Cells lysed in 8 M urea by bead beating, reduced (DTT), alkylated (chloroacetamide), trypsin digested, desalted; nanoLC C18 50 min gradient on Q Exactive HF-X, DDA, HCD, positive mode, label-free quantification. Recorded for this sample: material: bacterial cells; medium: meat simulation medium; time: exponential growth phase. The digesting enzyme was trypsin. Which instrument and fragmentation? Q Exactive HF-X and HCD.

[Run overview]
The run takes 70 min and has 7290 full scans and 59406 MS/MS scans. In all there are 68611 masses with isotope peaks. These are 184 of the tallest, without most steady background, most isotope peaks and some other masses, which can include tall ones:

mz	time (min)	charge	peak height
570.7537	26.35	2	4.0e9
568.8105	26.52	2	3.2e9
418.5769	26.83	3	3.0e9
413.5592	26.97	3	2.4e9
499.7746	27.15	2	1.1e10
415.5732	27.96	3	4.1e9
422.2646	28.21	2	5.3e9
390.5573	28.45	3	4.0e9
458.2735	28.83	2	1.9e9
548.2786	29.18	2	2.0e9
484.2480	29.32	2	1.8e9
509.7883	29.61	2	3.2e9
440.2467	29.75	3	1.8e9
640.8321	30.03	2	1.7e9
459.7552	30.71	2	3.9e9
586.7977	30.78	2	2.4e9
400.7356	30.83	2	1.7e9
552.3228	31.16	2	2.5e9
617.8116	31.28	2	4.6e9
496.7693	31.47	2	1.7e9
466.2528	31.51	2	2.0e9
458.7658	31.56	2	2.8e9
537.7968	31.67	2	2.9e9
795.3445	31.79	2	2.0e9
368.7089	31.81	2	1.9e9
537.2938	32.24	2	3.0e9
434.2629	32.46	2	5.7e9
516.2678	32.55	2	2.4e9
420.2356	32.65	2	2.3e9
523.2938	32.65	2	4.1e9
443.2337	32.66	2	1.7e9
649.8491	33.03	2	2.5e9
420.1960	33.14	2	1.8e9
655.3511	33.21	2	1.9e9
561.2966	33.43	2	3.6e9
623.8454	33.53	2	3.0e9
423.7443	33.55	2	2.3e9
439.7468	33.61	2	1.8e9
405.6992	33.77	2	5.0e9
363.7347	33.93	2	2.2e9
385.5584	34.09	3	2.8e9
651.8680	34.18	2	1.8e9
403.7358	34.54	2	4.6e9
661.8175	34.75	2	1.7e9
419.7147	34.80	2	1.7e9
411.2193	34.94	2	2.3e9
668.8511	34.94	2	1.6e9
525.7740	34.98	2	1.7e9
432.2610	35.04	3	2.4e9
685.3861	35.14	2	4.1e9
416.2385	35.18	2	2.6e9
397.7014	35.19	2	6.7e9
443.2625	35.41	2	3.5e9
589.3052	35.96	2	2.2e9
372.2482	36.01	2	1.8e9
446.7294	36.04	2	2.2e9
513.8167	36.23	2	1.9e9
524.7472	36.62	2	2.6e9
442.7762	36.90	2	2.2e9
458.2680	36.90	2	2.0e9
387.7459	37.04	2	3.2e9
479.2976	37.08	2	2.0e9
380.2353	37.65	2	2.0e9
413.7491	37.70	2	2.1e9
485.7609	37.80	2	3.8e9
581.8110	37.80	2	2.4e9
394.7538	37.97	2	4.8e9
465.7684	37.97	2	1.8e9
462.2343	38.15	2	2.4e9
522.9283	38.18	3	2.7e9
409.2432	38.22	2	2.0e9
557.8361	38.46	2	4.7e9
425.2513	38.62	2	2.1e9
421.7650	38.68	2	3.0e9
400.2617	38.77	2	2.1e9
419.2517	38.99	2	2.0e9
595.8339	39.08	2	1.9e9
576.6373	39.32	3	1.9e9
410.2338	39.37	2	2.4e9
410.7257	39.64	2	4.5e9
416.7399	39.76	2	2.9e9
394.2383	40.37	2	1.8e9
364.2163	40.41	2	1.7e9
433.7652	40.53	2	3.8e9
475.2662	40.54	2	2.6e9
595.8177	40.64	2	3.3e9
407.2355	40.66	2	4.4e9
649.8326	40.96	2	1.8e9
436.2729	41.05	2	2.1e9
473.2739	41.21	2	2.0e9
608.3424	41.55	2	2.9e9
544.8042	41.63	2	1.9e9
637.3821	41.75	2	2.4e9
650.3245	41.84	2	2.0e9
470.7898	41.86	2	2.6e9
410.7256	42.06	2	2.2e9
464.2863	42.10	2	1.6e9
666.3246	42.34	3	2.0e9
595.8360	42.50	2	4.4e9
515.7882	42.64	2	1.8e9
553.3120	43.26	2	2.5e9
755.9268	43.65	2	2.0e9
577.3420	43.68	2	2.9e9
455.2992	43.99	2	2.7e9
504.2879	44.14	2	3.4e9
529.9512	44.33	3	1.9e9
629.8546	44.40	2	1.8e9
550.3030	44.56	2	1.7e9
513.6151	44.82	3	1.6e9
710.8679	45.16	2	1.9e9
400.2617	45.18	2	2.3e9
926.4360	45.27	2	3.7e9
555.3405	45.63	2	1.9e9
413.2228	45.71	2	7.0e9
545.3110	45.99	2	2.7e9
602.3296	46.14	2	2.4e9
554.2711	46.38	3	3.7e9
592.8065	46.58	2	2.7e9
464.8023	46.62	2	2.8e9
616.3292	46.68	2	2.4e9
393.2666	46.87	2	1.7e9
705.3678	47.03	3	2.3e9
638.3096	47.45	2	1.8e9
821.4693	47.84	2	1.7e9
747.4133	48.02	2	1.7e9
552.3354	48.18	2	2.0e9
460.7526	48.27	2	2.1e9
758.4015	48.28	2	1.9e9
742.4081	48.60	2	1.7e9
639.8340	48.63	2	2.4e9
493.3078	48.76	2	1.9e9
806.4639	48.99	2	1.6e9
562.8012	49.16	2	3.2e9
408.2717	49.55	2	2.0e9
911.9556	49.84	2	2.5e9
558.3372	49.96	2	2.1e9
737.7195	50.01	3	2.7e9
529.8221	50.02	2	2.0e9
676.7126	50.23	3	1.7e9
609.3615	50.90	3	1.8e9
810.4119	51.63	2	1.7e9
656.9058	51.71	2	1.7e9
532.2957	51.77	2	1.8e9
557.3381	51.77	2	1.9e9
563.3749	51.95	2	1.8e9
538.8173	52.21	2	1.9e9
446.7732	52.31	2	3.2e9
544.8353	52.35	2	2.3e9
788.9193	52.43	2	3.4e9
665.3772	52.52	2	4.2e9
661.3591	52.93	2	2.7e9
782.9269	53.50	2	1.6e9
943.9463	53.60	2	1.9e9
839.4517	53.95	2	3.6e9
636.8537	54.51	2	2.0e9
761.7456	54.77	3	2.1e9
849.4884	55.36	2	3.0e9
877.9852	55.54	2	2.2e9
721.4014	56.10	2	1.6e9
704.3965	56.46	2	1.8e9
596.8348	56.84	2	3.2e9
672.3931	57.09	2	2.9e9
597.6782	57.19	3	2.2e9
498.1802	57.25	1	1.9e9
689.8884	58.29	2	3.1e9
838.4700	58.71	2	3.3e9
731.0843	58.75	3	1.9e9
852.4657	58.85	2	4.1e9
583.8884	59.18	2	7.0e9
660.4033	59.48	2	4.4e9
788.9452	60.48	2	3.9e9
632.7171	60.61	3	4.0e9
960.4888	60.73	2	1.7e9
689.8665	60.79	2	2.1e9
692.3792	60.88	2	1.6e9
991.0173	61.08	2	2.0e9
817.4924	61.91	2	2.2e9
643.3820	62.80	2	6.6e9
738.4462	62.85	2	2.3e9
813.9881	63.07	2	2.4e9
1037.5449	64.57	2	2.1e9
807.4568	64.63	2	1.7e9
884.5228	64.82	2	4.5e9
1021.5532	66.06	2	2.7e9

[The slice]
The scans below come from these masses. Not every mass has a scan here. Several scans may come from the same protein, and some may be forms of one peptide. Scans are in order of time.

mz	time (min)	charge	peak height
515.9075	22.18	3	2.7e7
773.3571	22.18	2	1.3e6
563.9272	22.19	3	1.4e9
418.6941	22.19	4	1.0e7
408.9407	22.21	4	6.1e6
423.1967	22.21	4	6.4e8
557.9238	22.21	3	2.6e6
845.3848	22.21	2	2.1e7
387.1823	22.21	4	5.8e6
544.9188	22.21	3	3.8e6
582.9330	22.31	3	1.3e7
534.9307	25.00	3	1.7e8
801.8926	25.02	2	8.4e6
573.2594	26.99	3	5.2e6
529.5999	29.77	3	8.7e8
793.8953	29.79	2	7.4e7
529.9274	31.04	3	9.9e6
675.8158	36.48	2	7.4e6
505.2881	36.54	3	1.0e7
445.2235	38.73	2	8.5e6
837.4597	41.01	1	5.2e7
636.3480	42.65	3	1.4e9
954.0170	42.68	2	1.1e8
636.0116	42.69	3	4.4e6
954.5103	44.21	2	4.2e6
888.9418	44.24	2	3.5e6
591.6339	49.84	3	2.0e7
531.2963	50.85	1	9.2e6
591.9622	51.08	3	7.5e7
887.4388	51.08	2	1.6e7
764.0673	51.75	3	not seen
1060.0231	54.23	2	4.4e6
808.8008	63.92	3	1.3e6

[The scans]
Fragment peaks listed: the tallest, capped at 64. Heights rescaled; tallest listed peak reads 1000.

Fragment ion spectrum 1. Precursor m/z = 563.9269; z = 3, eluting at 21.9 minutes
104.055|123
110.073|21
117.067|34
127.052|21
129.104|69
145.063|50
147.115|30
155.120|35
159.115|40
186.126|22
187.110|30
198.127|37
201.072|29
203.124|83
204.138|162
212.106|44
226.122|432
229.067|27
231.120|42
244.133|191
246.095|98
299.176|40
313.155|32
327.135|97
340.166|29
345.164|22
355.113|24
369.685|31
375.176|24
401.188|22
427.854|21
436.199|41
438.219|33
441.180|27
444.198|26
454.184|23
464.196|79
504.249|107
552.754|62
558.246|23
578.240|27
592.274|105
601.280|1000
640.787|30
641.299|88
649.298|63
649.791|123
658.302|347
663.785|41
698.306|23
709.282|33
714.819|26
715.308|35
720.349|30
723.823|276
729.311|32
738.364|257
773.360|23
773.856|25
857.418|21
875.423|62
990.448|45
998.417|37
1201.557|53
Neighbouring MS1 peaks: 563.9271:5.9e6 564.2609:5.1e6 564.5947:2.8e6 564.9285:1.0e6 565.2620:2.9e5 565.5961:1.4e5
Ranking:
- GSVMNPNDHPHGGGEGK - 99%
Protein: Large ribosomal subunit protein uL2 (rplB, A0A1D2JV97)
Labelled peaks: 147.115 = y1 +K, 204.138 = y2 +G, 504.249 = y6, 738.364 = y8 +PH, 369.685 = y8++, 875.423 = y9 +H, 438.219 = y9++, 990.448 = y10 +D, 552.754 = y11++ +N, 1201.557 = y12 +P, 601.280 = y12++, 658.302 = y13++ +N, 723.823 = y14++ +M, 773.360 = y15++ +V, 145.063 = b2 +GS, 244.133 = b3 +V, 375.176 = b4 +M, 129.104 = y1-H2O, 186.126 = y2-H2O, 187.110 = y2-NH3, 720.349 = y8-H2O, 857.418 = y9-H2O, 592.274 = y12-H2O++, 649.298 = y13-H2O++, 649.791 = y13-NH3++, 714.819 = y14-H2O++, 715.308 = y14-NH3++, 127.052 = b2-H2O, 226.122 = b3-H2O, 117.067 = a2, 558.246 = p-NH3+++, 203.124 = int(VM-CO), 212.106 = int(NP), 231.120 = int(VM), 246.095 = int(MN), 327.135 = int(PND), 345.164 = int(VMN), 441.180 = int(NPND), 464.196 = int(PNDH), 698.306 = int(PNDHPH), 104.055 = imm. M, 110.073 = imm. H, 773.856 = y15++ isotope

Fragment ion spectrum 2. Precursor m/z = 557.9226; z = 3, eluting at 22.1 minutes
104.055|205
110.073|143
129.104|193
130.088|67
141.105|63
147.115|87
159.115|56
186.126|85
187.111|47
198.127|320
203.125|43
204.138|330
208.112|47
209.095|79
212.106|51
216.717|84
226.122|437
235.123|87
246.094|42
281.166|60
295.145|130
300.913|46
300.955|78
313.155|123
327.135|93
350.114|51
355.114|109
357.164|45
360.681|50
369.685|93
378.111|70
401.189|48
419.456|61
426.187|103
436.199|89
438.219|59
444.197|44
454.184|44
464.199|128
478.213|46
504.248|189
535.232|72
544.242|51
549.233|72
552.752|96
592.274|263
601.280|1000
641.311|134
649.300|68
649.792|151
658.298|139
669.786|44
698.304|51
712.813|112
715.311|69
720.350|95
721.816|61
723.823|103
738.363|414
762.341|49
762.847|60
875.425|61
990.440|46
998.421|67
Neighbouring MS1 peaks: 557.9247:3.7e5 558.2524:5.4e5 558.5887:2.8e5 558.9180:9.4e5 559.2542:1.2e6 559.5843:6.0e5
Compared with scan 1, the neutral mass is about 18.01 Da lighter. The peaks in common include scan 1's y8, y8++, y9, y9++, y11++, y12++, y13++ and y14++. Moved by the same mass: that scan's b3 to 226.122, b4 to 357.164.
Ranking:
- GS(-18.01)VMNPNDHPHGGGEGK - 85%
- something unlisted - 15%
Protein: Large ribosomal subunit protein uL2 (rplB, A0A1D2JV97)
Labelled peaks: 147.115 = y1 +K, 204.138 = y2 +G, 504.248 = y6, 641.311 = y7 +H, 738.363 = y8 +P, 369.685 = y8++, 875.425 = y9 +H, 438.219 = y9++, 552.752 = y11++ +ND, 601.280 = y12++ +P, 658.298 = y13++ +N, 723.823 = y14++ +M, 226.122 = b3 +GS(-18.01)V, 357.164 = b4 +M, 129.104 = y1-H2O, 130.088 = y1-NH3, 186.126 = y2-H2O, 187.111 = y2-NH3, 720.350 = y8-H2O, 360.681 = y8-H2O++, 544.242 = y11-NH3++, 592.274 = y12-H2O++, 649.300 = y13-H2O++, 649.792 = y13-NH3++, 715.311 = y14-NH3++, 208.112 = b3-H2O, 454.184 = b5-NH3, 198.127 = a3, 212.106 = int(NP), 235.123 = int(HP), 246.094 = int(MN), 327.135 = int(PND), 464.199 = int(PNDH), 535.232 = int(PHGGGE), 104.055 = imm. M, 110.073 = imm. H

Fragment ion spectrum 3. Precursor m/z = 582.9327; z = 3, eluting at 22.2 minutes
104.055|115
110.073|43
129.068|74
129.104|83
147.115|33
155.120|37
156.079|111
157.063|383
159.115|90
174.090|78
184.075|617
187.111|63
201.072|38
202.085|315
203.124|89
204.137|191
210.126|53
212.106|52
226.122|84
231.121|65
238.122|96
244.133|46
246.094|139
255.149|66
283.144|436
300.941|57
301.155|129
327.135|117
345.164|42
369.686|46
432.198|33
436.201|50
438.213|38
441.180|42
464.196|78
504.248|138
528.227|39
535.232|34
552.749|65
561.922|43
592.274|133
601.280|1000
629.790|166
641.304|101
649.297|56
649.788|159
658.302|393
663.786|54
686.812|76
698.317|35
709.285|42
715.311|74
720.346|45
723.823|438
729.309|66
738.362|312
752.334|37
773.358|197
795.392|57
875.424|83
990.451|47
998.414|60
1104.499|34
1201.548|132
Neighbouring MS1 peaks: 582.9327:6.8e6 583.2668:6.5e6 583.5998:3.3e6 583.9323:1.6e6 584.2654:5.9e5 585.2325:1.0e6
Relative to scan 1, this peptide measures about 57.02 Da heavier. Shared peaks include that scan's y9++, y10, y11++, y12, y12++, y13++, y14++ and y15++. Moved by the same mass: scan 1's b2 to 202.085, b3 to 301.155, b4 to 432.198.
Ranking:
- (+57.02)-GSVMNPNDHPHGGGEGK - 70%
- something unlisted - 30%
Protein: Large ribosomal subunit protein uL2 (rplB, A0A1D2JV97), if the peptide is right
Labelled peaks: 147.115 = y1 +K, 204.137 = y2 +G, 504.248 = y6, 641.304 = y7 +H, 738.362 = y8 +P, 369.686 = y8++, 875.424 = y9 +H, 438.213 = y9++, 990.451 = y10 +D, 1104.499 = y11 +N, 552.749 = y11++, 1201.548 = y12 +P, 601.280 = y12++, 658.302 = y13++ +N, 723.823 = y14++ +M, 773.358 = y15++ +V, 202.085 = b2 +(+57.02)-GS, 301.155 = b3 +V, 432.198 = b4 +M, 129.104 = y1-H2O, 187.111 = y2-NH3, 720.346 = y8-H2O, 592.274 = y12-H2O++, 649.297 = y13-H2O++, 649.788 = y13-NH3++, 715.311 = y14-NH3++, 184.075 = b2-H2O, 283.144 = b3-H2O, 528.227 = b5-H2O, 174.090 = a2, 203.124 = int(VM-CO), 212.106 = int(NP), 231.121 = int(VM), 246.094 = int(MN), 327.135 = int(PND), 345.164 = int(VMN), 441.180 = int(NPND), 464.196 = int(PNDH), 535.232 = int(PHGGGE), 104.055 = imm. M, 110.073 = imm. H

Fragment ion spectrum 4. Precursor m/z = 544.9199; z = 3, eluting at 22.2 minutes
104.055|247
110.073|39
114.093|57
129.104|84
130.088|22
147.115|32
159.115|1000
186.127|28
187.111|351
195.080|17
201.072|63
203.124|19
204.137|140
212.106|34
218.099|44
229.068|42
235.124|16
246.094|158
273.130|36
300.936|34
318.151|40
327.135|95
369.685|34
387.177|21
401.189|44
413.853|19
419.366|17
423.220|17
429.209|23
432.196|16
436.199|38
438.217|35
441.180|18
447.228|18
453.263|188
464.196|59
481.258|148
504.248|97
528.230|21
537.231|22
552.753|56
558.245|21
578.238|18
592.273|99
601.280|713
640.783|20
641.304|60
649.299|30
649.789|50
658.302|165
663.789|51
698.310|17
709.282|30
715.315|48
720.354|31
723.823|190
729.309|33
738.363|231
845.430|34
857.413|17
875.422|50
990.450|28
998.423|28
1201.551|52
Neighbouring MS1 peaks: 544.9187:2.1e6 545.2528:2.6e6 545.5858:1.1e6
Compared with scan 1, this peptide measures about 57.02 Da lighter. The two peak together, so the shorter may have broken off the longer in the ion source. Shared peaks include scan 1's y9, y9++, y10, y11++, y12, y12++, y13++ and y14++. Moved by the same mass: scan 1's b3 to 187.111 (b2 here), b4 to 318.151 (b3 here).
Ranking:
- SVMNPNDHPHGGGEGK - 99%
Protein: Large ribosomal subunit protein uL2 (rplB, A0A1D2JV97)
Labelled peaks: 147.115 = y1 +K, 204.137 = y2 +G, 447.228 = y5 +GGE, 504.248 = y6 +G, 641.304 = y7 +H, 738.363 = y8 +P, 369.685 = y8++, 875.422 = y9 +H, 438.217 = y9++, 990.450 = y10 +D, 552.753 = y11++ +N, 1201.551 = y12 +P, 601.280 = y12++, 658.302 = y13++ +N, 723.823 = y14++ +M, 187.111 = b2 +SV, 318.151 = b3 +M, 432.196 = b4 +N, 715.315 = b14++, 129.104 = y1-H2O, 130.088 = y1-NH3, 186.127 = y2-H2O, 720.354 = y8-H2O, 857.413 = y9-H2O, 592.273 = y12-H2O++, 649.299 = y13-H2O++, 649.789 = y13-NH3++, 159.115 = a2, 212.106 = int(NP), 218.099 = int(MN-CO), 235.124 = int(HP), 246.094 = int(MN), 327.135 = int(PND), 441.180 = int(NPND), 464.196 = int(PNDH), 698.310 = int(PNDHPH), 104.055 = imm. M, 110.073 = imm. H

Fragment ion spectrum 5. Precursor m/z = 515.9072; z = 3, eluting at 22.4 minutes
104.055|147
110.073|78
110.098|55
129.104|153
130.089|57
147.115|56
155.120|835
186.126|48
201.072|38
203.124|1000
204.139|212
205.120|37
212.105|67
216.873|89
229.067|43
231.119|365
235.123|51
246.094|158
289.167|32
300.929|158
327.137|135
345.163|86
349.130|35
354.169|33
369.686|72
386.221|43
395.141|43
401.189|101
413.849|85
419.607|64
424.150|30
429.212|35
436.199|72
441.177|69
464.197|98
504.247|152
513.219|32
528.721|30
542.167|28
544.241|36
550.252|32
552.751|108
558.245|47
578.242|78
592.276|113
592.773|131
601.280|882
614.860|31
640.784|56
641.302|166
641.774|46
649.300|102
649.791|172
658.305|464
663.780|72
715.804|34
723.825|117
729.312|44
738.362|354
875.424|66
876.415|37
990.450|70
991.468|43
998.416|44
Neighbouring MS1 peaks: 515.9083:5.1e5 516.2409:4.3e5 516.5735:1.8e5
Compared with scan 4, the neutral mass is about 87.04 Da lighter. Recurring here: that scan's y8, y8++, y9, y10, y11++, y12++, y13++ and y14++. Shifted by that mass: that scan's b3 to 231.119 (b2 here), b4 to 345.163 (b3 here).
Ranking:
- VMNPNDHPHGGGEGK - 99%
Protein: Large ribosomal subunit protein uL2 (rplB, A0A1D2JV97)
Labelled peaks: 147.115 = y1 +K, 204.139 = y2 +G, 504.247 = y6, 641.302 = y7 +H, 738.362 = y8 +P, 369.686 = y8++, 875.424 = y9 +H, 990.450 = y10 +D, 552.751 = y11++ +N, 601.280 = y12++ +P, 401.189 = y12+++, 658.305 = y13++ +N, 723.825 = y14++ +M, 231.119 = b2 +VM, 345.163 = b3 +N, 550.252 = b10++, 129.104 = y1-H2O, 130.089 = y1-NH3, 186.126 = y2-H2O, 429.212 = y5-H2O, 544.241 = y11-NH3++, 592.276 = y12-H2O++, 649.300 = y13-H2O++, 649.791 = y13-NH3++, 513.219 = b9-NH3++, 203.124 = a2, 212.105 = int(NP), 235.123 = int(HP), 246.094 = int(MN), 327.137 = int(PND), 441.177 = int(NPND), 464.197 = int(PNDH), 104.055 = imm. M, 110.073 = imm. H, 592.773 = y12-H2O++ isotope

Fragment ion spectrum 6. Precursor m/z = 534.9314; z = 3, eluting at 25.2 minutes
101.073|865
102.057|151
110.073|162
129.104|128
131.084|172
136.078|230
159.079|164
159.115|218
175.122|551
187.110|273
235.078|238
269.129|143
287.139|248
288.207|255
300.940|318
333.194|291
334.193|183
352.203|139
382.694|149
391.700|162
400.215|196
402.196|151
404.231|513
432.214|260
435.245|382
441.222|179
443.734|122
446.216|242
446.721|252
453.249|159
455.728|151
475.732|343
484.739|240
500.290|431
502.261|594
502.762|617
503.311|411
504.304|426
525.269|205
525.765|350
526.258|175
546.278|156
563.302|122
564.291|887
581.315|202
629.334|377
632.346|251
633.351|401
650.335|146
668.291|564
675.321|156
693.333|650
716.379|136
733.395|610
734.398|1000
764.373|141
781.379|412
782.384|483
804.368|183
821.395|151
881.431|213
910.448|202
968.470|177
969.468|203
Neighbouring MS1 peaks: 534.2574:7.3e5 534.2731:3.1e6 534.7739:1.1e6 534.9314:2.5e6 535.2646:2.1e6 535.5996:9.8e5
Ranking:
- LTHTQSNQEEM(+15.99)LR - 99%
Protein: ATP synthase epsilon chain (atpC, A0A1D2LG01)
Labelled peaks: 175.122 = y1 +R, 288.207 = y2 +L, 435.245 = y3 +M(+15.99), 564.291 = y4 +E, 693.333 = y5 +E, 821.395 = y6 +Q, 352.203 = b3 +LTH, 453.249 = b4 +T, 581.315 = b5 +Q, 782.384 = b7 +SN, 391.700 = b7++, 910.448 = b8 +Q, 455.728 = b8++, 500.290 = y4-CH4SO, 546.278 = y4-H2O, 629.334 = y5-CH4SO, 675.321 = y5-H2O, 804.368 = y6-NH3, 402.196 = y6-H2O++, 334.193 = b3-H2O, 563.302 = b5-H2O, 650.335 = b6-H2O, 764.373 = b7-H2O, 382.694 = b7-H2O++, 446.721 = b8-H2O++, 101.073 = imm. Q, 102.057 = imm. E, 110.073 = imm. H
Looks chimeric with: VSM(+15.99)TEVAGTR (2+, m/z 533.77): 187.110 = b2, 333.194 = y3, 404.231 = y4, 632.346 = y6, 733.395 = y7

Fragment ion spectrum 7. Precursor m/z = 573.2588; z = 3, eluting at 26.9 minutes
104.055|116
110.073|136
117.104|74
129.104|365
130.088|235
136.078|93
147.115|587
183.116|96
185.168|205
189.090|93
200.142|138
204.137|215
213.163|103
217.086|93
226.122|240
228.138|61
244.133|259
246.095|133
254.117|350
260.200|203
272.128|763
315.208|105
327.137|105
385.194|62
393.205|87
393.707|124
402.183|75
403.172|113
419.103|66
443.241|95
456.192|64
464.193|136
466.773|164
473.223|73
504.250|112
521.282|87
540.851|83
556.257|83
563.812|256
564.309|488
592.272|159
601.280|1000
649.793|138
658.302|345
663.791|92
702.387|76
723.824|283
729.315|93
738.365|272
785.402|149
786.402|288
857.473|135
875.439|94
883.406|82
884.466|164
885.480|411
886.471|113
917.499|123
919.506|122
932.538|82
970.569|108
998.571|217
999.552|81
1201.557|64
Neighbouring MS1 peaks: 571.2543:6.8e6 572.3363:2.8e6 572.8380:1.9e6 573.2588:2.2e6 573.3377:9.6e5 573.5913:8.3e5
Ranking:
- (+27.99)-GSVMNPNDHPHGGGEGK - 20%
- GS(+27.99)VMNPNDHPHGGGEGK - 15%
- something unlisted - 65%
Too few site-determining ions to place the modification firmly.
Protein: Large ribosomal subunit protein uL2 (rplB, A0A1D2JV97), if the peptide is right
Labelled peaks for the leading candidate: 147.115 = y1 +K, 204.137 = y2 +G, 504.250 = y6, 738.365 = y8 +PH, 1201.557 = y12, 601.280 = y12++, 658.302 = y13++ +N, 723.824 = y14++ +M, 272.128 = b3 +(+27.99)-GSV, 403.172 = b4 +M, 129.104 = y1-H2O, 130.088 = y1-NH3, 592.272 = y12-H2O++, 649.793 = y13-NH3++, 254.117 = b3-H2O, 244.133 = a3, 246.095 = int(MN), 327.137 = int(PND), 464.193 = int(PNDH), 104.055 = imm. M, 110.073 = imm. H

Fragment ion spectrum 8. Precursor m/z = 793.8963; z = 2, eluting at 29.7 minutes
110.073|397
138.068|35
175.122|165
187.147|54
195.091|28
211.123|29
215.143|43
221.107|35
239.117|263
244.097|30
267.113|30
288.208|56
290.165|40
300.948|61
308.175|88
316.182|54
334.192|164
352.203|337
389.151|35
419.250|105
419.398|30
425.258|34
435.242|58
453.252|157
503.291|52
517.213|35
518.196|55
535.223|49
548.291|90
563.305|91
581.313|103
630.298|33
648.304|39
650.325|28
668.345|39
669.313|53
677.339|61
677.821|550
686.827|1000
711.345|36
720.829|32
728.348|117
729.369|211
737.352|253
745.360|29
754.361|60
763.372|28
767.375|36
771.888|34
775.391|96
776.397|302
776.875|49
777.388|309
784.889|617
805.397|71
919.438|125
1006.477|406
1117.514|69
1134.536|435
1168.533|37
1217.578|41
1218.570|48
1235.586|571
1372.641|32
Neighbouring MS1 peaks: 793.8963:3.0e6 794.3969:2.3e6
Against scan 6, the neutral mass is about 15.99 Da lighter. Shared peaks include scan 6's b3, b4, b5, y1 and y2. Shifted by that mass: that scan's y3 to 419.250, y4 to 548.291, y5 to 677.339, y6 to 805.397.
Ranking:
- LTHTQSNQEEMLR - 99%
Protein: ATP synthase epsilon chain (atpC, A0A1D2LG01)
Labelled peaks: 175.122 = y1 +R, 288.208 = y2 +L, 419.250 = y3 +M, 548.291 = y4 +E, 677.339 = y5 +E, 805.397 = y6 +Q, 919.438 = y7 +N, 1006.477 = y8 +S, 1134.536 = y9 +Q, 1235.586 = y10 +T, 1372.641 = y11 +H, 686.827 = y11++, 737.352 = y12++ +T, 215.143 = b2 +LT, 352.203 = b3 +H, 453.252 = b4 +T, 581.313 = b5 +Q, 668.345 = b6 +S, 1168.533 = b10, 1117.514 = y9-NH3, 1217.578 = y10-H2O, 1218.570 = y10-NH3, 677.821 = y11-H2O++, 728.348 = y12-H2O++, 334.192 = b3-H2O, 435.242 = b4-H2O, 563.305 = b5-H2O, 187.147 = a2, 425.258 = a4, 784.889 = p-H2O++, 211.123 = int(TH-CO), 221.107 = int(TH-H2O), 239.117 = int(TH), 518.196 = int(QEEM), 110.073 = imm. H

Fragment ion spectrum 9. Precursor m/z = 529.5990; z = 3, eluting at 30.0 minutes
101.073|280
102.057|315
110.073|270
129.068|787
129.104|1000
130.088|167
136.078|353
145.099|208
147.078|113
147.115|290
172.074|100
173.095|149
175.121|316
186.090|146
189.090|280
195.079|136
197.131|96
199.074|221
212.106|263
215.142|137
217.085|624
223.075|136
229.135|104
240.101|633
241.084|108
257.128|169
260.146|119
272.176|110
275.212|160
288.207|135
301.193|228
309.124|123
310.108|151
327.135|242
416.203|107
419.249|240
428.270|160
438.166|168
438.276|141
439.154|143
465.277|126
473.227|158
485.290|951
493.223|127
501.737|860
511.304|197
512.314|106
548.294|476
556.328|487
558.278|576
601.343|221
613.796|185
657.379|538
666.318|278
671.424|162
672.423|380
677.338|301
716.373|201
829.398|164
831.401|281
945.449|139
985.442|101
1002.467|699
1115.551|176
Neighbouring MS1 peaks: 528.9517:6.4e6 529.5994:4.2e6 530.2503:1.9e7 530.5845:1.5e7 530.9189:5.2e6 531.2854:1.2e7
The same neutral mass as scan 8, in a different charge state and at about the same time. The peaks in common include scan 8's b2, y1, y2, y3, y4 and y5.
Ranking:
- LTHTQSNQEEMLR - 90%
Protein: ATP synthase epsilon chain (atpC, A0A1D2LG01)
Labelled peaks: 175.121 = y1 +R, 288.207 = y2 +L, 419.249 = y3 +M, 548.294 = y4 +E, 677.338 = y5 +E, 215.142 = b2 +LT, 197.131 = b2-H2O, 101.073 = imm. Q, 102.057 = imm. E, 110.073 = imm. H

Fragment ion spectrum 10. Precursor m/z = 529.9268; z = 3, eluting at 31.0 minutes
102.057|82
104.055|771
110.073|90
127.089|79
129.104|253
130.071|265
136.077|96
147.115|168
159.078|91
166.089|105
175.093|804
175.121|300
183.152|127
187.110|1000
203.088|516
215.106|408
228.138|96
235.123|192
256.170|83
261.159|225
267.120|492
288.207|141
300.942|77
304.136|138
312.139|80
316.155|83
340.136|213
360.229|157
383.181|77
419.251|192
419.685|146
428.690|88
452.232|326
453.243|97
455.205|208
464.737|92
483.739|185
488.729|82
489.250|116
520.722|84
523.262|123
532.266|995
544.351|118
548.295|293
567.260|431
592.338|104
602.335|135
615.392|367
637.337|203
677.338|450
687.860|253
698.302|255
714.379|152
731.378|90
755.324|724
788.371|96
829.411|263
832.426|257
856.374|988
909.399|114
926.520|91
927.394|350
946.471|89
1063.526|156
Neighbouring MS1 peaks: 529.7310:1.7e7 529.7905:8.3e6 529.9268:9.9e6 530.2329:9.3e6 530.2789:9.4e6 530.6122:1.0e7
Against scan 8, this peptide measures about 0.98 Da heavier. The peaks in common include that scan's b4, y1, y2, y3, y4 and y5.
Ranking:
- LTHTQSN(+0.98)QEEMLR - 60%
- LTHTQ(+0.98)SNQEEMLR - 15%
- LTHTQSNQ(+0.98)EEMLR - 10%
- something unlisted - 15%
Too few site-determining ions to place the modification firmly.
Protein: ATP synthase epsilon chain (atpC, A0A1D2LG01)
Labelled peaks for the leading candidate: 175.121 = y1 +R, 288.207 = y2 +L, 419.251 = y3 +M, 548.295 = y4 +E, 677.338 = y5 +E, 453.243 = b4, 788.371 = y6-NH3, 383.181 = b7-H2O++, 102.057 = imm. E, 104.055 = imm. M, 110.073 = imm. H

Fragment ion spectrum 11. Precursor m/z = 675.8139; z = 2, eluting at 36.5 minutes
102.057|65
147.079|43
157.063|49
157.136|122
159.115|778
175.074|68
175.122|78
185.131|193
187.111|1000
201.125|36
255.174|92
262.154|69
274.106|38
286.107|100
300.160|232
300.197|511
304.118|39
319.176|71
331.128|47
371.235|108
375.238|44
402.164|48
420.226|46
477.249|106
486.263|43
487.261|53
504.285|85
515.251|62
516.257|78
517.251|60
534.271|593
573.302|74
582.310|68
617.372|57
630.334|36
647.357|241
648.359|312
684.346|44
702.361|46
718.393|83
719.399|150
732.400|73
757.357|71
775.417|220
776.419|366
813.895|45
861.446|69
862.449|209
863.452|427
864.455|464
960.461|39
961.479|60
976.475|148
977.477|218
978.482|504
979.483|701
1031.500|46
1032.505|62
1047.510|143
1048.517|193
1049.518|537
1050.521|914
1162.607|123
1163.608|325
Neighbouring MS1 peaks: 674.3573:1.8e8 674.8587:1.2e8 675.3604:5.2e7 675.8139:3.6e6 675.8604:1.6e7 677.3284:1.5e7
Ranking:
- SSEADEDIELSR - 90%
Protein: ATP synthase epsilon chain (atpC, A0A1D2LG01)
Labelled peaks: 175.122 = y1 +R, 262.154 = y2 +S, 375.238 = y3 +L, 504.285 = y4 +E, 617.372 = y5 +I, 732.400 = y6 +D, 861.446 = y7 +E, 976.475 = y8 +D, 1047.510 = y9 +A, 175.074 = b2 +SS, 304.118 = b3 +E, 487.261 = y4-NH3, 515.251 = y9-H2O++, 157.063 = b2-H2O, 286.107 = b3-H2O, 147.079 = a2, 102.057 = imm. E

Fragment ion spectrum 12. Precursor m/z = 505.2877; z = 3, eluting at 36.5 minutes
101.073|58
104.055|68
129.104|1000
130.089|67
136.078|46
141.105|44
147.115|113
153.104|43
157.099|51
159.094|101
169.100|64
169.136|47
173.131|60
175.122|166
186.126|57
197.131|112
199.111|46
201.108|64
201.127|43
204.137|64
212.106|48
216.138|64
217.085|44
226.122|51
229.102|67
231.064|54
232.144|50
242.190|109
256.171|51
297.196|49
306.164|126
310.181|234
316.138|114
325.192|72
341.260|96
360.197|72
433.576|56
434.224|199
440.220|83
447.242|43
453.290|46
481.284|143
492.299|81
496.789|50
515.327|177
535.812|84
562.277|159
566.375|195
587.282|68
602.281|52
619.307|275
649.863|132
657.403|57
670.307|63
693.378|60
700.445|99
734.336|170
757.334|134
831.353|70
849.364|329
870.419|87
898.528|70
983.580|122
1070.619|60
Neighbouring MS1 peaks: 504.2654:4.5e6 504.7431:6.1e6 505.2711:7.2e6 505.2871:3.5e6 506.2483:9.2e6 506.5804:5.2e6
Ranking:
- KSPMSPWGKPTLGK - 99%
Protein: Large ribosomal subunit protein uL2 (rplB, A0A1D2JV97)
Labelled peaks: 147.115 = y1 +K, 204.137 = y2 +G, 515.327 = y5 +PTL, 700.445 = y7 +GK, 983.580 = y9 +PW, 492.299 = y9++, 1070.619 = y10 +S, 535.812 = y10++, 649.863 = y12++ +PM, 433.576 = y12+++, 693.378 = y13++ +S, 216.138 = b2 +KS, 157.099 = b3++ +P, 129.104 = y1-H2O, 130.089 = y1-NH3, 186.126 = y2-H2O, 201.127 = y4-NH3++, 199.111 = b2-NH3, 104.055 = imm. M, 159.094 = imm. W
Looks chimeric with: LKVPAGVDDGQQMR (3+, m/z 505.27): 175.122 = y1, 242.190 = b2, 306.164 = y2, 341.260 = b3, 434.224 = y3, 566.375 = b6, 619.307 = y5, 734.336 = y6, 849.364 = y7

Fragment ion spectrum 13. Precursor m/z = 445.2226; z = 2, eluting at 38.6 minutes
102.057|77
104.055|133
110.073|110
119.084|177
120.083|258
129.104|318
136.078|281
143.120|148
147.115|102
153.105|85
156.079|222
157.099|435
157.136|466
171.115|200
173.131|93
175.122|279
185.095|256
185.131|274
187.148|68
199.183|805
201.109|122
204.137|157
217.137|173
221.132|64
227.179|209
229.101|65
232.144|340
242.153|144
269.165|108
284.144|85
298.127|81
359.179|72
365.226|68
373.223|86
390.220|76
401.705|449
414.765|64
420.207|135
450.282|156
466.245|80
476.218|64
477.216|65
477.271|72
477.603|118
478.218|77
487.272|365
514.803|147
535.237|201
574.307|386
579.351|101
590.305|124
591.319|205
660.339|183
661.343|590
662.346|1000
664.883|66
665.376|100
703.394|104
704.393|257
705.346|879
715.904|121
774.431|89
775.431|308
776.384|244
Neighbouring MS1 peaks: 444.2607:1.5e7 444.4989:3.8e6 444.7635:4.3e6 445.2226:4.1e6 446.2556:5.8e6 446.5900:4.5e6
Ranking:
- SPMSPWGK - 99%
Protein: Large ribosomal subunit protein uL2 (rplB, A0A1D2JV97)
Labelled peaks: 147.115 = y1 +K, 204.137 = y2 +G, 390.220 = y3 +W, 487.272 = y4 +P, 574.307 = y5 +S, 705.346 = y6 +M, 401.705 = y7++ +P, 185.095 = b2 +SP, 129.104 = y1-H2O, 298.127 = b3-H2O, 157.099 = a2, 104.055 = imm. M

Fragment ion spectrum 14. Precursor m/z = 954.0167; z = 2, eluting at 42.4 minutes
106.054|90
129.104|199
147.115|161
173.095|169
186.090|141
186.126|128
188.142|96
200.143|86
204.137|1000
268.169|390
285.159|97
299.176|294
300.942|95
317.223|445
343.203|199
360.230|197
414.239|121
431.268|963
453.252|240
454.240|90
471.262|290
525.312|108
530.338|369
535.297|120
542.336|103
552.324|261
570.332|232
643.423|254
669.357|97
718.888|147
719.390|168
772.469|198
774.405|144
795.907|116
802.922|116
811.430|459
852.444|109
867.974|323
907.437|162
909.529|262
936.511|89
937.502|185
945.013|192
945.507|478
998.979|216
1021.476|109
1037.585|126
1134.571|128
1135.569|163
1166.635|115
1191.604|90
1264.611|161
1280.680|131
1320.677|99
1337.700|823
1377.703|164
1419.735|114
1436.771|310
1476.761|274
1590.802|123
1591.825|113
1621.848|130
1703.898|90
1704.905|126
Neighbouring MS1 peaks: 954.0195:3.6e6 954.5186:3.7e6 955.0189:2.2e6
Ranking:
- ATIGQVGNEQHELVNIGK - 99%
Protein: Large ribosomal subunit protein uL2 (rplB, A0A1D2JV97)
Labelled peaks: 147.115 = y1 +K, 204.137 = y2 +G, 317.223 = y3 +I, 431.268 = y4 +N, 530.338 = y5 +V, 643.423 = y6 +L, 772.469 = y7 +E, 909.529 = y8 +H, 1037.585 = y9 +Q, 1166.635 = y10 +E, 1280.680 = y11 +N, 1337.700 = y12 +G, 669.357 = y12++, 1436.771 = y13 +V, 718.888 = y13++, 1621.848 = y15 +GQ, 811.430 = y15++, 867.974 = y16++ +I, 173.095 = b2 +AT, 343.203 = b4 +IG, 471.262 = b5 +Q, 570.332 = b6 +V, 1135.569 = b11, 1264.611 = b12 +E, 1377.703 = b13 +L, 1476.761 = b14 +V, 1590.802 = b15 +N, 795.907 = b15++, 1703.898 = b16 +I, 852.444 = b16++, 129.104 = y1-H2O, 186.126 = y2-H2O, 414.239 = y4-NH3, 1320.677 = y12-NH3, 1419.735 = y13-NH3, 774.405 = y14-NH3++, 802.922 = y15-NH3++, 268.169 = b3-H2O, 453.252 = b5-H2O, 454.240 = b5-NH3, 552.324 = b6-H2O, 542.336 = a6, 945.013 = p-H2O++, 945.507 = p-NH3++, 186.090 = int(GQ), 285.159 = int(GQV), 299.176 = int(IGQ), 719.390 = y13++ isotope, 1704.905 = b16 isotope

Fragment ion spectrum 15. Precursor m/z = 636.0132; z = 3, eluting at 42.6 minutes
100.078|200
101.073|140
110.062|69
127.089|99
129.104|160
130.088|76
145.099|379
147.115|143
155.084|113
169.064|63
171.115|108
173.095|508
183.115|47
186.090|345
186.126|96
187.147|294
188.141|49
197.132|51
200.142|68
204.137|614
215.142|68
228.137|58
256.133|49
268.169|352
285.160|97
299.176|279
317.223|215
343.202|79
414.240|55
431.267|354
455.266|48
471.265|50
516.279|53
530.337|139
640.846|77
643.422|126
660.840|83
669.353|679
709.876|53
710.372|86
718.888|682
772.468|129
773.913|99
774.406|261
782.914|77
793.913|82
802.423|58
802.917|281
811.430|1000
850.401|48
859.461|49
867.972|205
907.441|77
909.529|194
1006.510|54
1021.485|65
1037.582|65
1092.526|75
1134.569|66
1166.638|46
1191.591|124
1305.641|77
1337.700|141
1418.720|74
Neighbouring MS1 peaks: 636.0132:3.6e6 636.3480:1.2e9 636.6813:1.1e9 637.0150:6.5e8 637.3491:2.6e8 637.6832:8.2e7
Ranking:
- GQVGNEQHELVNIGKAGR - 85%
- something unlisted - 15%
Protein: Large ribosomal subunit protein uL2 (rplB, A0A1D2JV97)
Labelled peaks: 782.914 = y14++, 811.430 = y15++ +G, 186.090 = b2 +GQ, 285.160 = b3 +V, 850.401 = b8, 1092.526 = b10 +EL, 1191.591 = b11 +V, 1305.641 = b12 +N, 1418.720 = b13 +I, 709.876 = b13++, 802.423 = b15++ +GK, 471.265 = y5-NH3, 773.913 = y14-H2O++, 774.406 = y14-NH3++, 802.917 = y15-NH3++, 169.064 = b2-NH3, 793.913 = b15-NH3++, 101.073 = imm. Q, 710.372 = b13++ isotope
Looks chimeric with: GSGLINHPDTAAEIIQAAK (3+, m/z 636.01): 147.115 = y1, 530.337 = y5, 643.422 = y6, 772.468 = y7, 1134.569 = b12

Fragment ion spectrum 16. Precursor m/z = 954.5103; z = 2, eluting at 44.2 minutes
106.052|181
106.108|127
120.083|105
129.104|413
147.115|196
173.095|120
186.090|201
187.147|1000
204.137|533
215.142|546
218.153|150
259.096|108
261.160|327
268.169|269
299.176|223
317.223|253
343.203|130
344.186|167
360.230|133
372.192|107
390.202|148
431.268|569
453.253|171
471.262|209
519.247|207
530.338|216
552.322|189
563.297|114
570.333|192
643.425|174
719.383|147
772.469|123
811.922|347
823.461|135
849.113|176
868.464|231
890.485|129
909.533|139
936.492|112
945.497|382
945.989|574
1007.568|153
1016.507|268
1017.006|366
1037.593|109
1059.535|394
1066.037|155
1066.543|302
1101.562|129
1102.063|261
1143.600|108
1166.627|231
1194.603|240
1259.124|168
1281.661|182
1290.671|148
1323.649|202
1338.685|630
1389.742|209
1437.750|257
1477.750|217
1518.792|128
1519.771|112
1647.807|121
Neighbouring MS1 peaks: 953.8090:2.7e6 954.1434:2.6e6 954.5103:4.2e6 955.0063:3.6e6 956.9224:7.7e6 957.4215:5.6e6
Against scan 14, this peptide measures about 0.99 Da heavier. Shared peaks include that scan's y3, y4, y5, y6, y7, y8, y9 and y10. Shifted by that mass, divided by the ion's charge: that scan's b14 to 1477.750, y11 to 1281.661, y12 to 1338.685, y13 to 1437.750, y13++ to 719.383.
Ranking:
- ATIGQVGN(+0.98)EQHELVNIGK - 99%
Protein: Large ribosomal subunit protein uL2 (rplB, A0A1D2JV97)
Labelled peaks: 147.115 = y1 +K, 204.137 = y2 +G, 317.223 = y3 +I, 431.268 = y4 +N, 530.338 = y5 +V, 643.425 = y6 +L, 772.469 = y7 +E, 909.533 = y8 +H, 1037.593 = y9 +Q, 1166.627 = y10 +E, 1281.661 = y11 +N(+0.98), 1338.685 = y12 +G, 1437.750 = y13 +V, 719.383 = y13++, 811.922 = y15++ +GQ, 868.464 = y16++ +I, 173.095 = b2 +AT, 343.203 = b4 +IG, 471.262 = b5 +Q, 570.333 = b6 +V, 1477.750 = b14, 129.104 = y1-H2O, 268.169 = b3-H2O, 453.253 = b5-H2O, 552.322 = b6-H2O, 945.497 = p-H2O++, 945.989 = p-NH3++, 186.090 = int(GQ), 187.147 = int(TI-CO), 215.142 = int(TI), 299.176 = int(IGQ)

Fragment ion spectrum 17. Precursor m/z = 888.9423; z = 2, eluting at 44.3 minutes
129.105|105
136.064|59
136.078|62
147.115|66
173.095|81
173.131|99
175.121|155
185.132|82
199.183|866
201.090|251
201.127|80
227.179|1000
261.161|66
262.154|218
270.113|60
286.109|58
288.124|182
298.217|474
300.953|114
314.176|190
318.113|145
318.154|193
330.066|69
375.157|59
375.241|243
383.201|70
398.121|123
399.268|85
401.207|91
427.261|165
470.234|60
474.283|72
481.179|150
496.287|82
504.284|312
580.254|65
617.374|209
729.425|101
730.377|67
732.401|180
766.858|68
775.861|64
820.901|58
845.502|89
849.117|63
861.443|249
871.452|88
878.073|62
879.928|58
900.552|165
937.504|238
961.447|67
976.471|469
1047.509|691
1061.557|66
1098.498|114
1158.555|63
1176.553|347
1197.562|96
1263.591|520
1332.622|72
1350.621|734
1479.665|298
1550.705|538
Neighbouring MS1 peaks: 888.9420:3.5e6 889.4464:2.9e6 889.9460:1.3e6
Against scan 11, the neutral mass is about 426.26 Da heavier. Shared peaks include scan 11's y2, y3, y4, y5, y6, y7, y8 and y9. Shifted by that mass: that scan's b3 to 730.377 (b7 here).
Ranking:
- ILAESSEADEDIELSR - 99%
Protein: ATP synthase epsilon chain (atpC, A0A1D2LG01)
Labelled peaks: 175.121 = y1 +R, 262.154 = y2 +S, 375.241 = y3 +L, 504.284 = y4 +E, 617.374 = y5 +I, 732.401 = y6 +D, 861.443 = y7 +E, 976.471 = y8 +D, 1047.509 = y9 +A, 1176.553 = y10 +E, 1263.591 = y11 +S, 1350.621 = y12 +S, 1479.665 = y13 +E, 1550.705 = y14 +A, 775.861 = y14++, 227.179 = b2 +IL, 298.217 = b3 +A, 427.261 = b4 +E, 730.377 = b7 +SSE, 1332.622 = y12-H2O, 496.287 = b5-H2O, 199.183 = a2, 399.268 = a4, 879.928 = p-H2O++, 173.095 = int(AE-CO), 173.131 = int(LS-CO), 185.132 = int(LA), 201.090 = int(AE), 201.127 = int(LS), 270.113 = int(AES-H2O), 288.124 = int(AES), 314.176 = int(LAE), 375.157 = int(AESS), 401.207 = int(LAES)

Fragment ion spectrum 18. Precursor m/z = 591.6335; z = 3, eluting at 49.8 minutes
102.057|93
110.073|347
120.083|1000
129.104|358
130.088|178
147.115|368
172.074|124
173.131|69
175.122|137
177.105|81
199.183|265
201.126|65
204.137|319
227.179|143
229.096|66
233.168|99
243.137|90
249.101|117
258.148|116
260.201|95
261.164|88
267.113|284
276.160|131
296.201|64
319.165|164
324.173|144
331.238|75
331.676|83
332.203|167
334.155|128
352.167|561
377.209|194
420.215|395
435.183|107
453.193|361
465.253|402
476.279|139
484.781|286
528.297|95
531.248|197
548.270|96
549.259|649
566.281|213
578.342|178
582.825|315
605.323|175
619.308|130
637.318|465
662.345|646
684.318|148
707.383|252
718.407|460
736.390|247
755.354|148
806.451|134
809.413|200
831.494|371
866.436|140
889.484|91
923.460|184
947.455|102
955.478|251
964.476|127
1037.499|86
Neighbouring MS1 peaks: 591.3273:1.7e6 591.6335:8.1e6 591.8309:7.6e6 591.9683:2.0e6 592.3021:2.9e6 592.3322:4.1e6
Ranking:
- EHWIAVNGGFLETDGK - 99%
Protein: ATP synthase epsilon chain (atpC, A0A1D2LG01)
Labelled peaks: 147.115 = y1 +K, 204.137 = y2 +G, 319.165 = y3 +D, 420.215 = y4 +T, 549.259 = y5 +E, 662.345 = y6 +L, 331.676 = y6++, 809.413 = y7 +F, 866.436 = y8 +G, 923.460 = y9 +G, 1037.499 = y10 +N, 267.113 = b2 +EH, 453.193 = b3 +W, 566.281 = b4 +I, 637.318 = b5 +A, 736.390 = b6 +V, 964.476 = b9 +NGG, 129.104 = y1-H2O, 130.088 = y1-NH3, 531.248 = y5-H2O, 249.101 = b2-H2O, 435.183 = b3-H2O, 548.270 = b4-H2O, 619.308 = b5-H2O, 947.455 = b9-NH3, 102.057 = a1, 172.074 = int(NG), 229.096 = int(NGG), 233.168 = int(FL-CO), 243.137 = int(LE), 261.164 = int(FL), 110.073 = imm. H, 120.083 = imm. F

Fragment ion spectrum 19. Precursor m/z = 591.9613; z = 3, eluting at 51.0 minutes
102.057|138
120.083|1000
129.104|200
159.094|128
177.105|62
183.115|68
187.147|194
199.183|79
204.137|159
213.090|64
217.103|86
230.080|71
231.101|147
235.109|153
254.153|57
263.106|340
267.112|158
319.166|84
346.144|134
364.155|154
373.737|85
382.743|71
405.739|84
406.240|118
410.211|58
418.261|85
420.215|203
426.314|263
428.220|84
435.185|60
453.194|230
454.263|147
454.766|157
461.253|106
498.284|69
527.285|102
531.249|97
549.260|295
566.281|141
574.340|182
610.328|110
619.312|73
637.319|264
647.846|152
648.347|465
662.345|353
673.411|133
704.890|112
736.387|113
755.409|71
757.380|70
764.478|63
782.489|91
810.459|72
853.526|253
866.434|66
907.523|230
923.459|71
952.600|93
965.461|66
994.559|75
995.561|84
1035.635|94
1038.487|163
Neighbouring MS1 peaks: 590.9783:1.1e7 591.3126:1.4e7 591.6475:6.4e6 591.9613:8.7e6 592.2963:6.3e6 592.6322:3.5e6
Compared with scan 18, the neutral mass is about 0.98 Da heavier. The peaks in common include that scan's b6, y2, y3, y4, y5, y6, y8 and y9. Shifted by that mass: scan 18's b9 to 965.461, y10 to 1038.487.
Ranking:
- EHWIAVN(+0.98)GGFLETDGK - 99%
Protein: ATP synthase epsilon chain (atpC, A0A1D2LG01)
Labelled peaks: 204.137 = y2 +GK, 319.166 = y3 +D, 420.215 = y4 +T, 549.260 = y5 +E, 662.345 = y6 +L, 866.434 = y8 +GF, 923.459 = y9 +G, 1038.487 = y10 +N(+0.98), 267.112 = b2 +EH, 453.194 = b3 +W, 566.281 = b4 +I, 637.319 = b5 +A, 736.387 = b6 +V, 965.461 = b9 +N(+0.98)GG, 129.104 = y1-H2O, 531.249 = y5-H2O, 435.185 = b3-H2O, 619.312 = b5-H2O, 102.057 = a1, 213.090 = int(ET-H2O), 230.080 = int(N(+0.98)GG), 231.101 = int(ET), 120.083 = imm. F, 159.094 = imm. W

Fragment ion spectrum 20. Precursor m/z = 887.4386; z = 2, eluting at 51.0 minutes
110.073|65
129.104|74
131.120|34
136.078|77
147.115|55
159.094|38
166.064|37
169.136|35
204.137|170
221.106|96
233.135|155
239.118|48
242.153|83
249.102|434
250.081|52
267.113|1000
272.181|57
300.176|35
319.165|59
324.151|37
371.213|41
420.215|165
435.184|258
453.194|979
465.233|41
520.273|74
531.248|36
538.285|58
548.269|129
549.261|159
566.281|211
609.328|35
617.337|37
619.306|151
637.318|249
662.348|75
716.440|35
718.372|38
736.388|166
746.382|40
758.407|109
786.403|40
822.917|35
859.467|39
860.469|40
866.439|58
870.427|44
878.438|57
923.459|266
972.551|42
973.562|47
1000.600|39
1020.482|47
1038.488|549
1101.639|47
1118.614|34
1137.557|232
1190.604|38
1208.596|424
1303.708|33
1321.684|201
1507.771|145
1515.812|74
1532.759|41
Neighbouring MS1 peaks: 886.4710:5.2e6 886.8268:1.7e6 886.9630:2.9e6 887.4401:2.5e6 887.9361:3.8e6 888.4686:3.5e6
The same neutral mass as scan 19, in a different charge state and at about the same time. Recurring here: that scan's y2, y3, y4, y5, y6, y8, y9 and y10.
Ranking:
- EHWIAVN(+0.98)GGFLETDGK - 99%
Protein: ATP synthase epsilon chain (atpC, A0A1D2LG01)
Labelled peaks: 147.115 = y1 +K, 204.137 = y2 +G, 319.165 = y3 +D, 420.215 = y4 +T, 549.261 = y5 +E, 662.348 = y6 +L, 866.439 = y8 +GF, 923.459 = y9 +G, 1038.488 = y10 +N(+0.98), 1137.557 = y11 +V, 1208.596 = y12 +A, 1321.684 = y13 +I, 1507.771 = y14 +W, 822.917 = y15++ +H, 267.113 = b2 +EH, 453.194 = b3 +W, 566.281 = b4 +I, 637.318 = b5 +A, 736.388 = b6 +V, 129.104 = y1-H2O, 531.248 = y5-H2O, 1020.482 = y10-H2O, 249.102 = b2-H2O, 435.184 = b3-H2O, 548.269 = b4-H2O, 619.306 = b5-H2O, 718.372 = b6-H2O, 239.118 = a2, 538.285 = a4, 878.438 = p-H2O++, 272.181 = int(WI-CO), 300.176 = int(WI), 324.151 = int(HW), 371.213 = int(WIA), 110.073 = imm. H, 159.094 = imm. W

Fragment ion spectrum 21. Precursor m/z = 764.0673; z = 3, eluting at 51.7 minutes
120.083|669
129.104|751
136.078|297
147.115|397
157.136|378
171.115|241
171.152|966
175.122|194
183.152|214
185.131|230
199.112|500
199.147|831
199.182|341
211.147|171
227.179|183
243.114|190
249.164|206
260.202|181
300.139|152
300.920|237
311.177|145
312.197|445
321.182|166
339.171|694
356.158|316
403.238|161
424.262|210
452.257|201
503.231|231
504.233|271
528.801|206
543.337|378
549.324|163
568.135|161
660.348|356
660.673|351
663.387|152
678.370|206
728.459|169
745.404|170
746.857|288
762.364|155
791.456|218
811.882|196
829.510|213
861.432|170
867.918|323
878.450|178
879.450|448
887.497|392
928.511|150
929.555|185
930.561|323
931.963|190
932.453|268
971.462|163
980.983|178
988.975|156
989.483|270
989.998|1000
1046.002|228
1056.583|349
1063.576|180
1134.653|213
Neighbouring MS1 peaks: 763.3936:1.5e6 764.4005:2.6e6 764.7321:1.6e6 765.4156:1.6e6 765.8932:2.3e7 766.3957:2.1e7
Ranking: no peptide assigned

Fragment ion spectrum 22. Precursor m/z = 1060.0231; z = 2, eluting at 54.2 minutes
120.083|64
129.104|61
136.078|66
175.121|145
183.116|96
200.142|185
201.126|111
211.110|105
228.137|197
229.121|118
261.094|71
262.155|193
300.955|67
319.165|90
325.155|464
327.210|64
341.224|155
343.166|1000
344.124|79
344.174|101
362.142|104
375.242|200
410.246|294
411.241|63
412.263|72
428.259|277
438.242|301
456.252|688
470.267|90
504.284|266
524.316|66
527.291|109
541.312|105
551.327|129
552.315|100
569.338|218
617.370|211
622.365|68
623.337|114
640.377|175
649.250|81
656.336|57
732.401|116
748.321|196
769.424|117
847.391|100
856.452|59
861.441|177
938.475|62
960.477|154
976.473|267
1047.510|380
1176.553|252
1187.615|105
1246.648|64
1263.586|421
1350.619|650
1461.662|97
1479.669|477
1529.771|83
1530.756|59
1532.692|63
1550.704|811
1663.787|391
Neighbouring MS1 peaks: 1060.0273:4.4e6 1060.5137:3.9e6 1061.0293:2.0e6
Against scan 17, the neutral mass is about 342.16 Da heavier. Shared peaks include scan 17's y7, y8, y9, y10, y11, y12, y13 and y14. Shifted by that mass: that scan's b2 to 569.338 (b5 here), b3 to 640.377 (b6 here), b4 to 769.424 (b7 here).
Ranking:
- EVNILAESSEADEDIELSR - 99%
Protein: ATP synthase epsilon chain (atpC, A0A1D2LG01)
Labelled peaks: 175.121 = y1 +R, 262.155 = y2 +S, 375.242 = y3 +L, 504.284 = y4 +E, 617.370 = y5 +I, 732.401 = y6 +D, 861.441 = y7 +E, 976.473 = y8 +D, 1047.510 = y9 +A, 1176.553 = y10 +E, 1263.586 = y11 +S, 1350.619 = y12 +S, 1479.669 = y13 +E, 1550.704 = y14 +A, 1663.787 = y15 +L, 229.121 = b2 +EV, 343.166 = b3 +N, 456.252 = b4 +I, 569.338 = b5 +L, 640.377 = b6 +A, 769.424 = b7 +E, 856.452 = b8 +S, 1461.662 = y13-H2O, 1532.692 = y14-H2O, 211.110 = b2-H2O, 325.155 = b3-H2O, 438.242 = b4-H2O, 551.327 = b5-H2O, 552.315 = b5-NH3, 622.365 = b6-H2O, 201.126 = a2, 428.259 = a4, 200.142 = int(NI-CO), 228.137 = int(NI), 327.210 = int(VNI), 341.224 = int(NIL), 412.263 = int(NILA)
Looks chimeric with: METVENNINILVVDDEDR (2+, m/z 1059.52): 261.094 = b2, 362.142 = b3, 649.250 = y5, 748.321 = y6, 847.391 = y7, 960.477 = y8, 1187.615 = y10

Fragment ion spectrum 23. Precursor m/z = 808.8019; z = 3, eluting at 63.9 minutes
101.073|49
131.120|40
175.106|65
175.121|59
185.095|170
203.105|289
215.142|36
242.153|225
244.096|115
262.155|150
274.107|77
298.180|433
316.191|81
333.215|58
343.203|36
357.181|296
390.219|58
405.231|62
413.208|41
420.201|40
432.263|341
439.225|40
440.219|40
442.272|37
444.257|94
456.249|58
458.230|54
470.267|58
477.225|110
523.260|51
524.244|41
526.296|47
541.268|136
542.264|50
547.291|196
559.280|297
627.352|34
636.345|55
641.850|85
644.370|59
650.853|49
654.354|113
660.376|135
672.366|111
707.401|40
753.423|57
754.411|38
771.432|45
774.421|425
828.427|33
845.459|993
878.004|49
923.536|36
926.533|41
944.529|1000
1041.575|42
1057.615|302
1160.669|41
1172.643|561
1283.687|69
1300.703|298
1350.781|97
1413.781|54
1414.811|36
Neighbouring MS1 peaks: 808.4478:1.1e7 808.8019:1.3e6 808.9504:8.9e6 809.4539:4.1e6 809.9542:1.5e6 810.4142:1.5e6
Ranking:
- SGELGILPGHIPLVS(+27.99)PVDIDIVR - 40%
- something unlisted - 60%
Protein: ATP synthase epsilon chain (atpC, A0A1D2LG01), if the peptide is right
Labelled peaks: 175.121 = y1 +R, 1041.575 = y9, 1350.781 = y12 +PLV, 878.004 = y16++, 274.107 = b3 +SGE, 1160.669 = y22-NH3++

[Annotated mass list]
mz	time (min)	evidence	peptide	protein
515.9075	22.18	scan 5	VMNPNDHPHGGGEGK	rplB
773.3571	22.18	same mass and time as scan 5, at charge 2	VMNPNDHPHGGGEGK	rplB
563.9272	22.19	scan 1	GSVMNPNDHPHGGGEGK	rplB
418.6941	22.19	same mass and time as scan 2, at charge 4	GS(-18.01)VMNPNDHPHGGGEGK	rplB
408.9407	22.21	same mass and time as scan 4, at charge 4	SVMNPNDHPHGGGEGK	rplB
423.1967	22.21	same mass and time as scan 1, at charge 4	GSVMNPNDHPHGGGEGK	rplB
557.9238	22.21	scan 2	GS(-18.01)VMNPNDHPHGGGEGK	rplB
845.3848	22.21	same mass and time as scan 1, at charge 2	GSVMNPNDHPHGGGEGK	rplB
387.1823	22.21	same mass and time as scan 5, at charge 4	VMNPNDHPHGGGEGK	rplB
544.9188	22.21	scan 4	SVMNPNDHPHGGGEGK	rplB
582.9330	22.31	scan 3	(+57.02)-GSVMNPNDHPHGGGEGK (uncertain)	rplB, if the peptide is right
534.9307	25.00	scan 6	LTHTQSNQEEM(+15.99)LR	atpC
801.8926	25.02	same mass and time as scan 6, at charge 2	LTHTQSNQEEM(+15.99)LR	atpC
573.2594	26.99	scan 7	(+27.99)-GSVMNPNDHPHGGGEGK (only a guess)	rplB, if the peptide is right
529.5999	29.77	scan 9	LTHTQSNQEEMLR	atpC
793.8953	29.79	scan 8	LTHTQSNQEEMLR	atpC
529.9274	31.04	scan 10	LTHTQSN(+0.98)QEEMLR (site uncertain)	atpC
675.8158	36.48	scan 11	SSEADEDIELSR	atpC
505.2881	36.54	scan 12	KSPMSPWGKPTLGK	rplB
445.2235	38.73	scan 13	SPMSPWGK	rplB
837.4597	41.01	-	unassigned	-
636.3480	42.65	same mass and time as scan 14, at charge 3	ATIGQVGNEQHELVNIGK	rplB
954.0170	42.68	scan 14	ATIGQVGNEQHELVNIGK	rplB
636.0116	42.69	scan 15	GQVGNEQHELVNIGKAGR	rplB
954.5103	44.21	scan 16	ATIGQVGN(+0.98)EQHELVNIGK	rplB
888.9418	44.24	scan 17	ILAESSEADEDIELSR	atpC
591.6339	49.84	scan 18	EHWIAVNGGFLETDGK	atpC
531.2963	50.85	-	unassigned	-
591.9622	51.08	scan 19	EHWIAVN(+0.98)GGFLETDGK	atpC
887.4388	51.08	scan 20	EHWIAVN(+0.98)GGFLETDGK	atpC
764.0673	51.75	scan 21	unassigned	-
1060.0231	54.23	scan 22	EVNILAESSEADEDIELSR	atpC
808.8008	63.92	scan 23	SGELGILPGHIPLVS(+27.99)PVDIDIVR (only a guess)	atpC, if the peptide is right

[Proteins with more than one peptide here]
- Scans 1, 2, 4, 5, 12, 13, 14, 15 and 16: 7 peptides of Large ribosomal subunit protein uL2 (rplB, A0A1D2JV97). These scans cover residues 191-211, 223-239 and 245-258 of its 277 residues. Scans 3 and 7 may belong here too.
- Scans 6, 8, 9, 10, 11, 17, 18, 19, 20 and 22: 5 peptides of ATP synthase epsilon chain (atpC, A0A1D2LG01). These scans cover residues 59-93 and 105-117 of its 135 residues. Scan 23 may belong here too.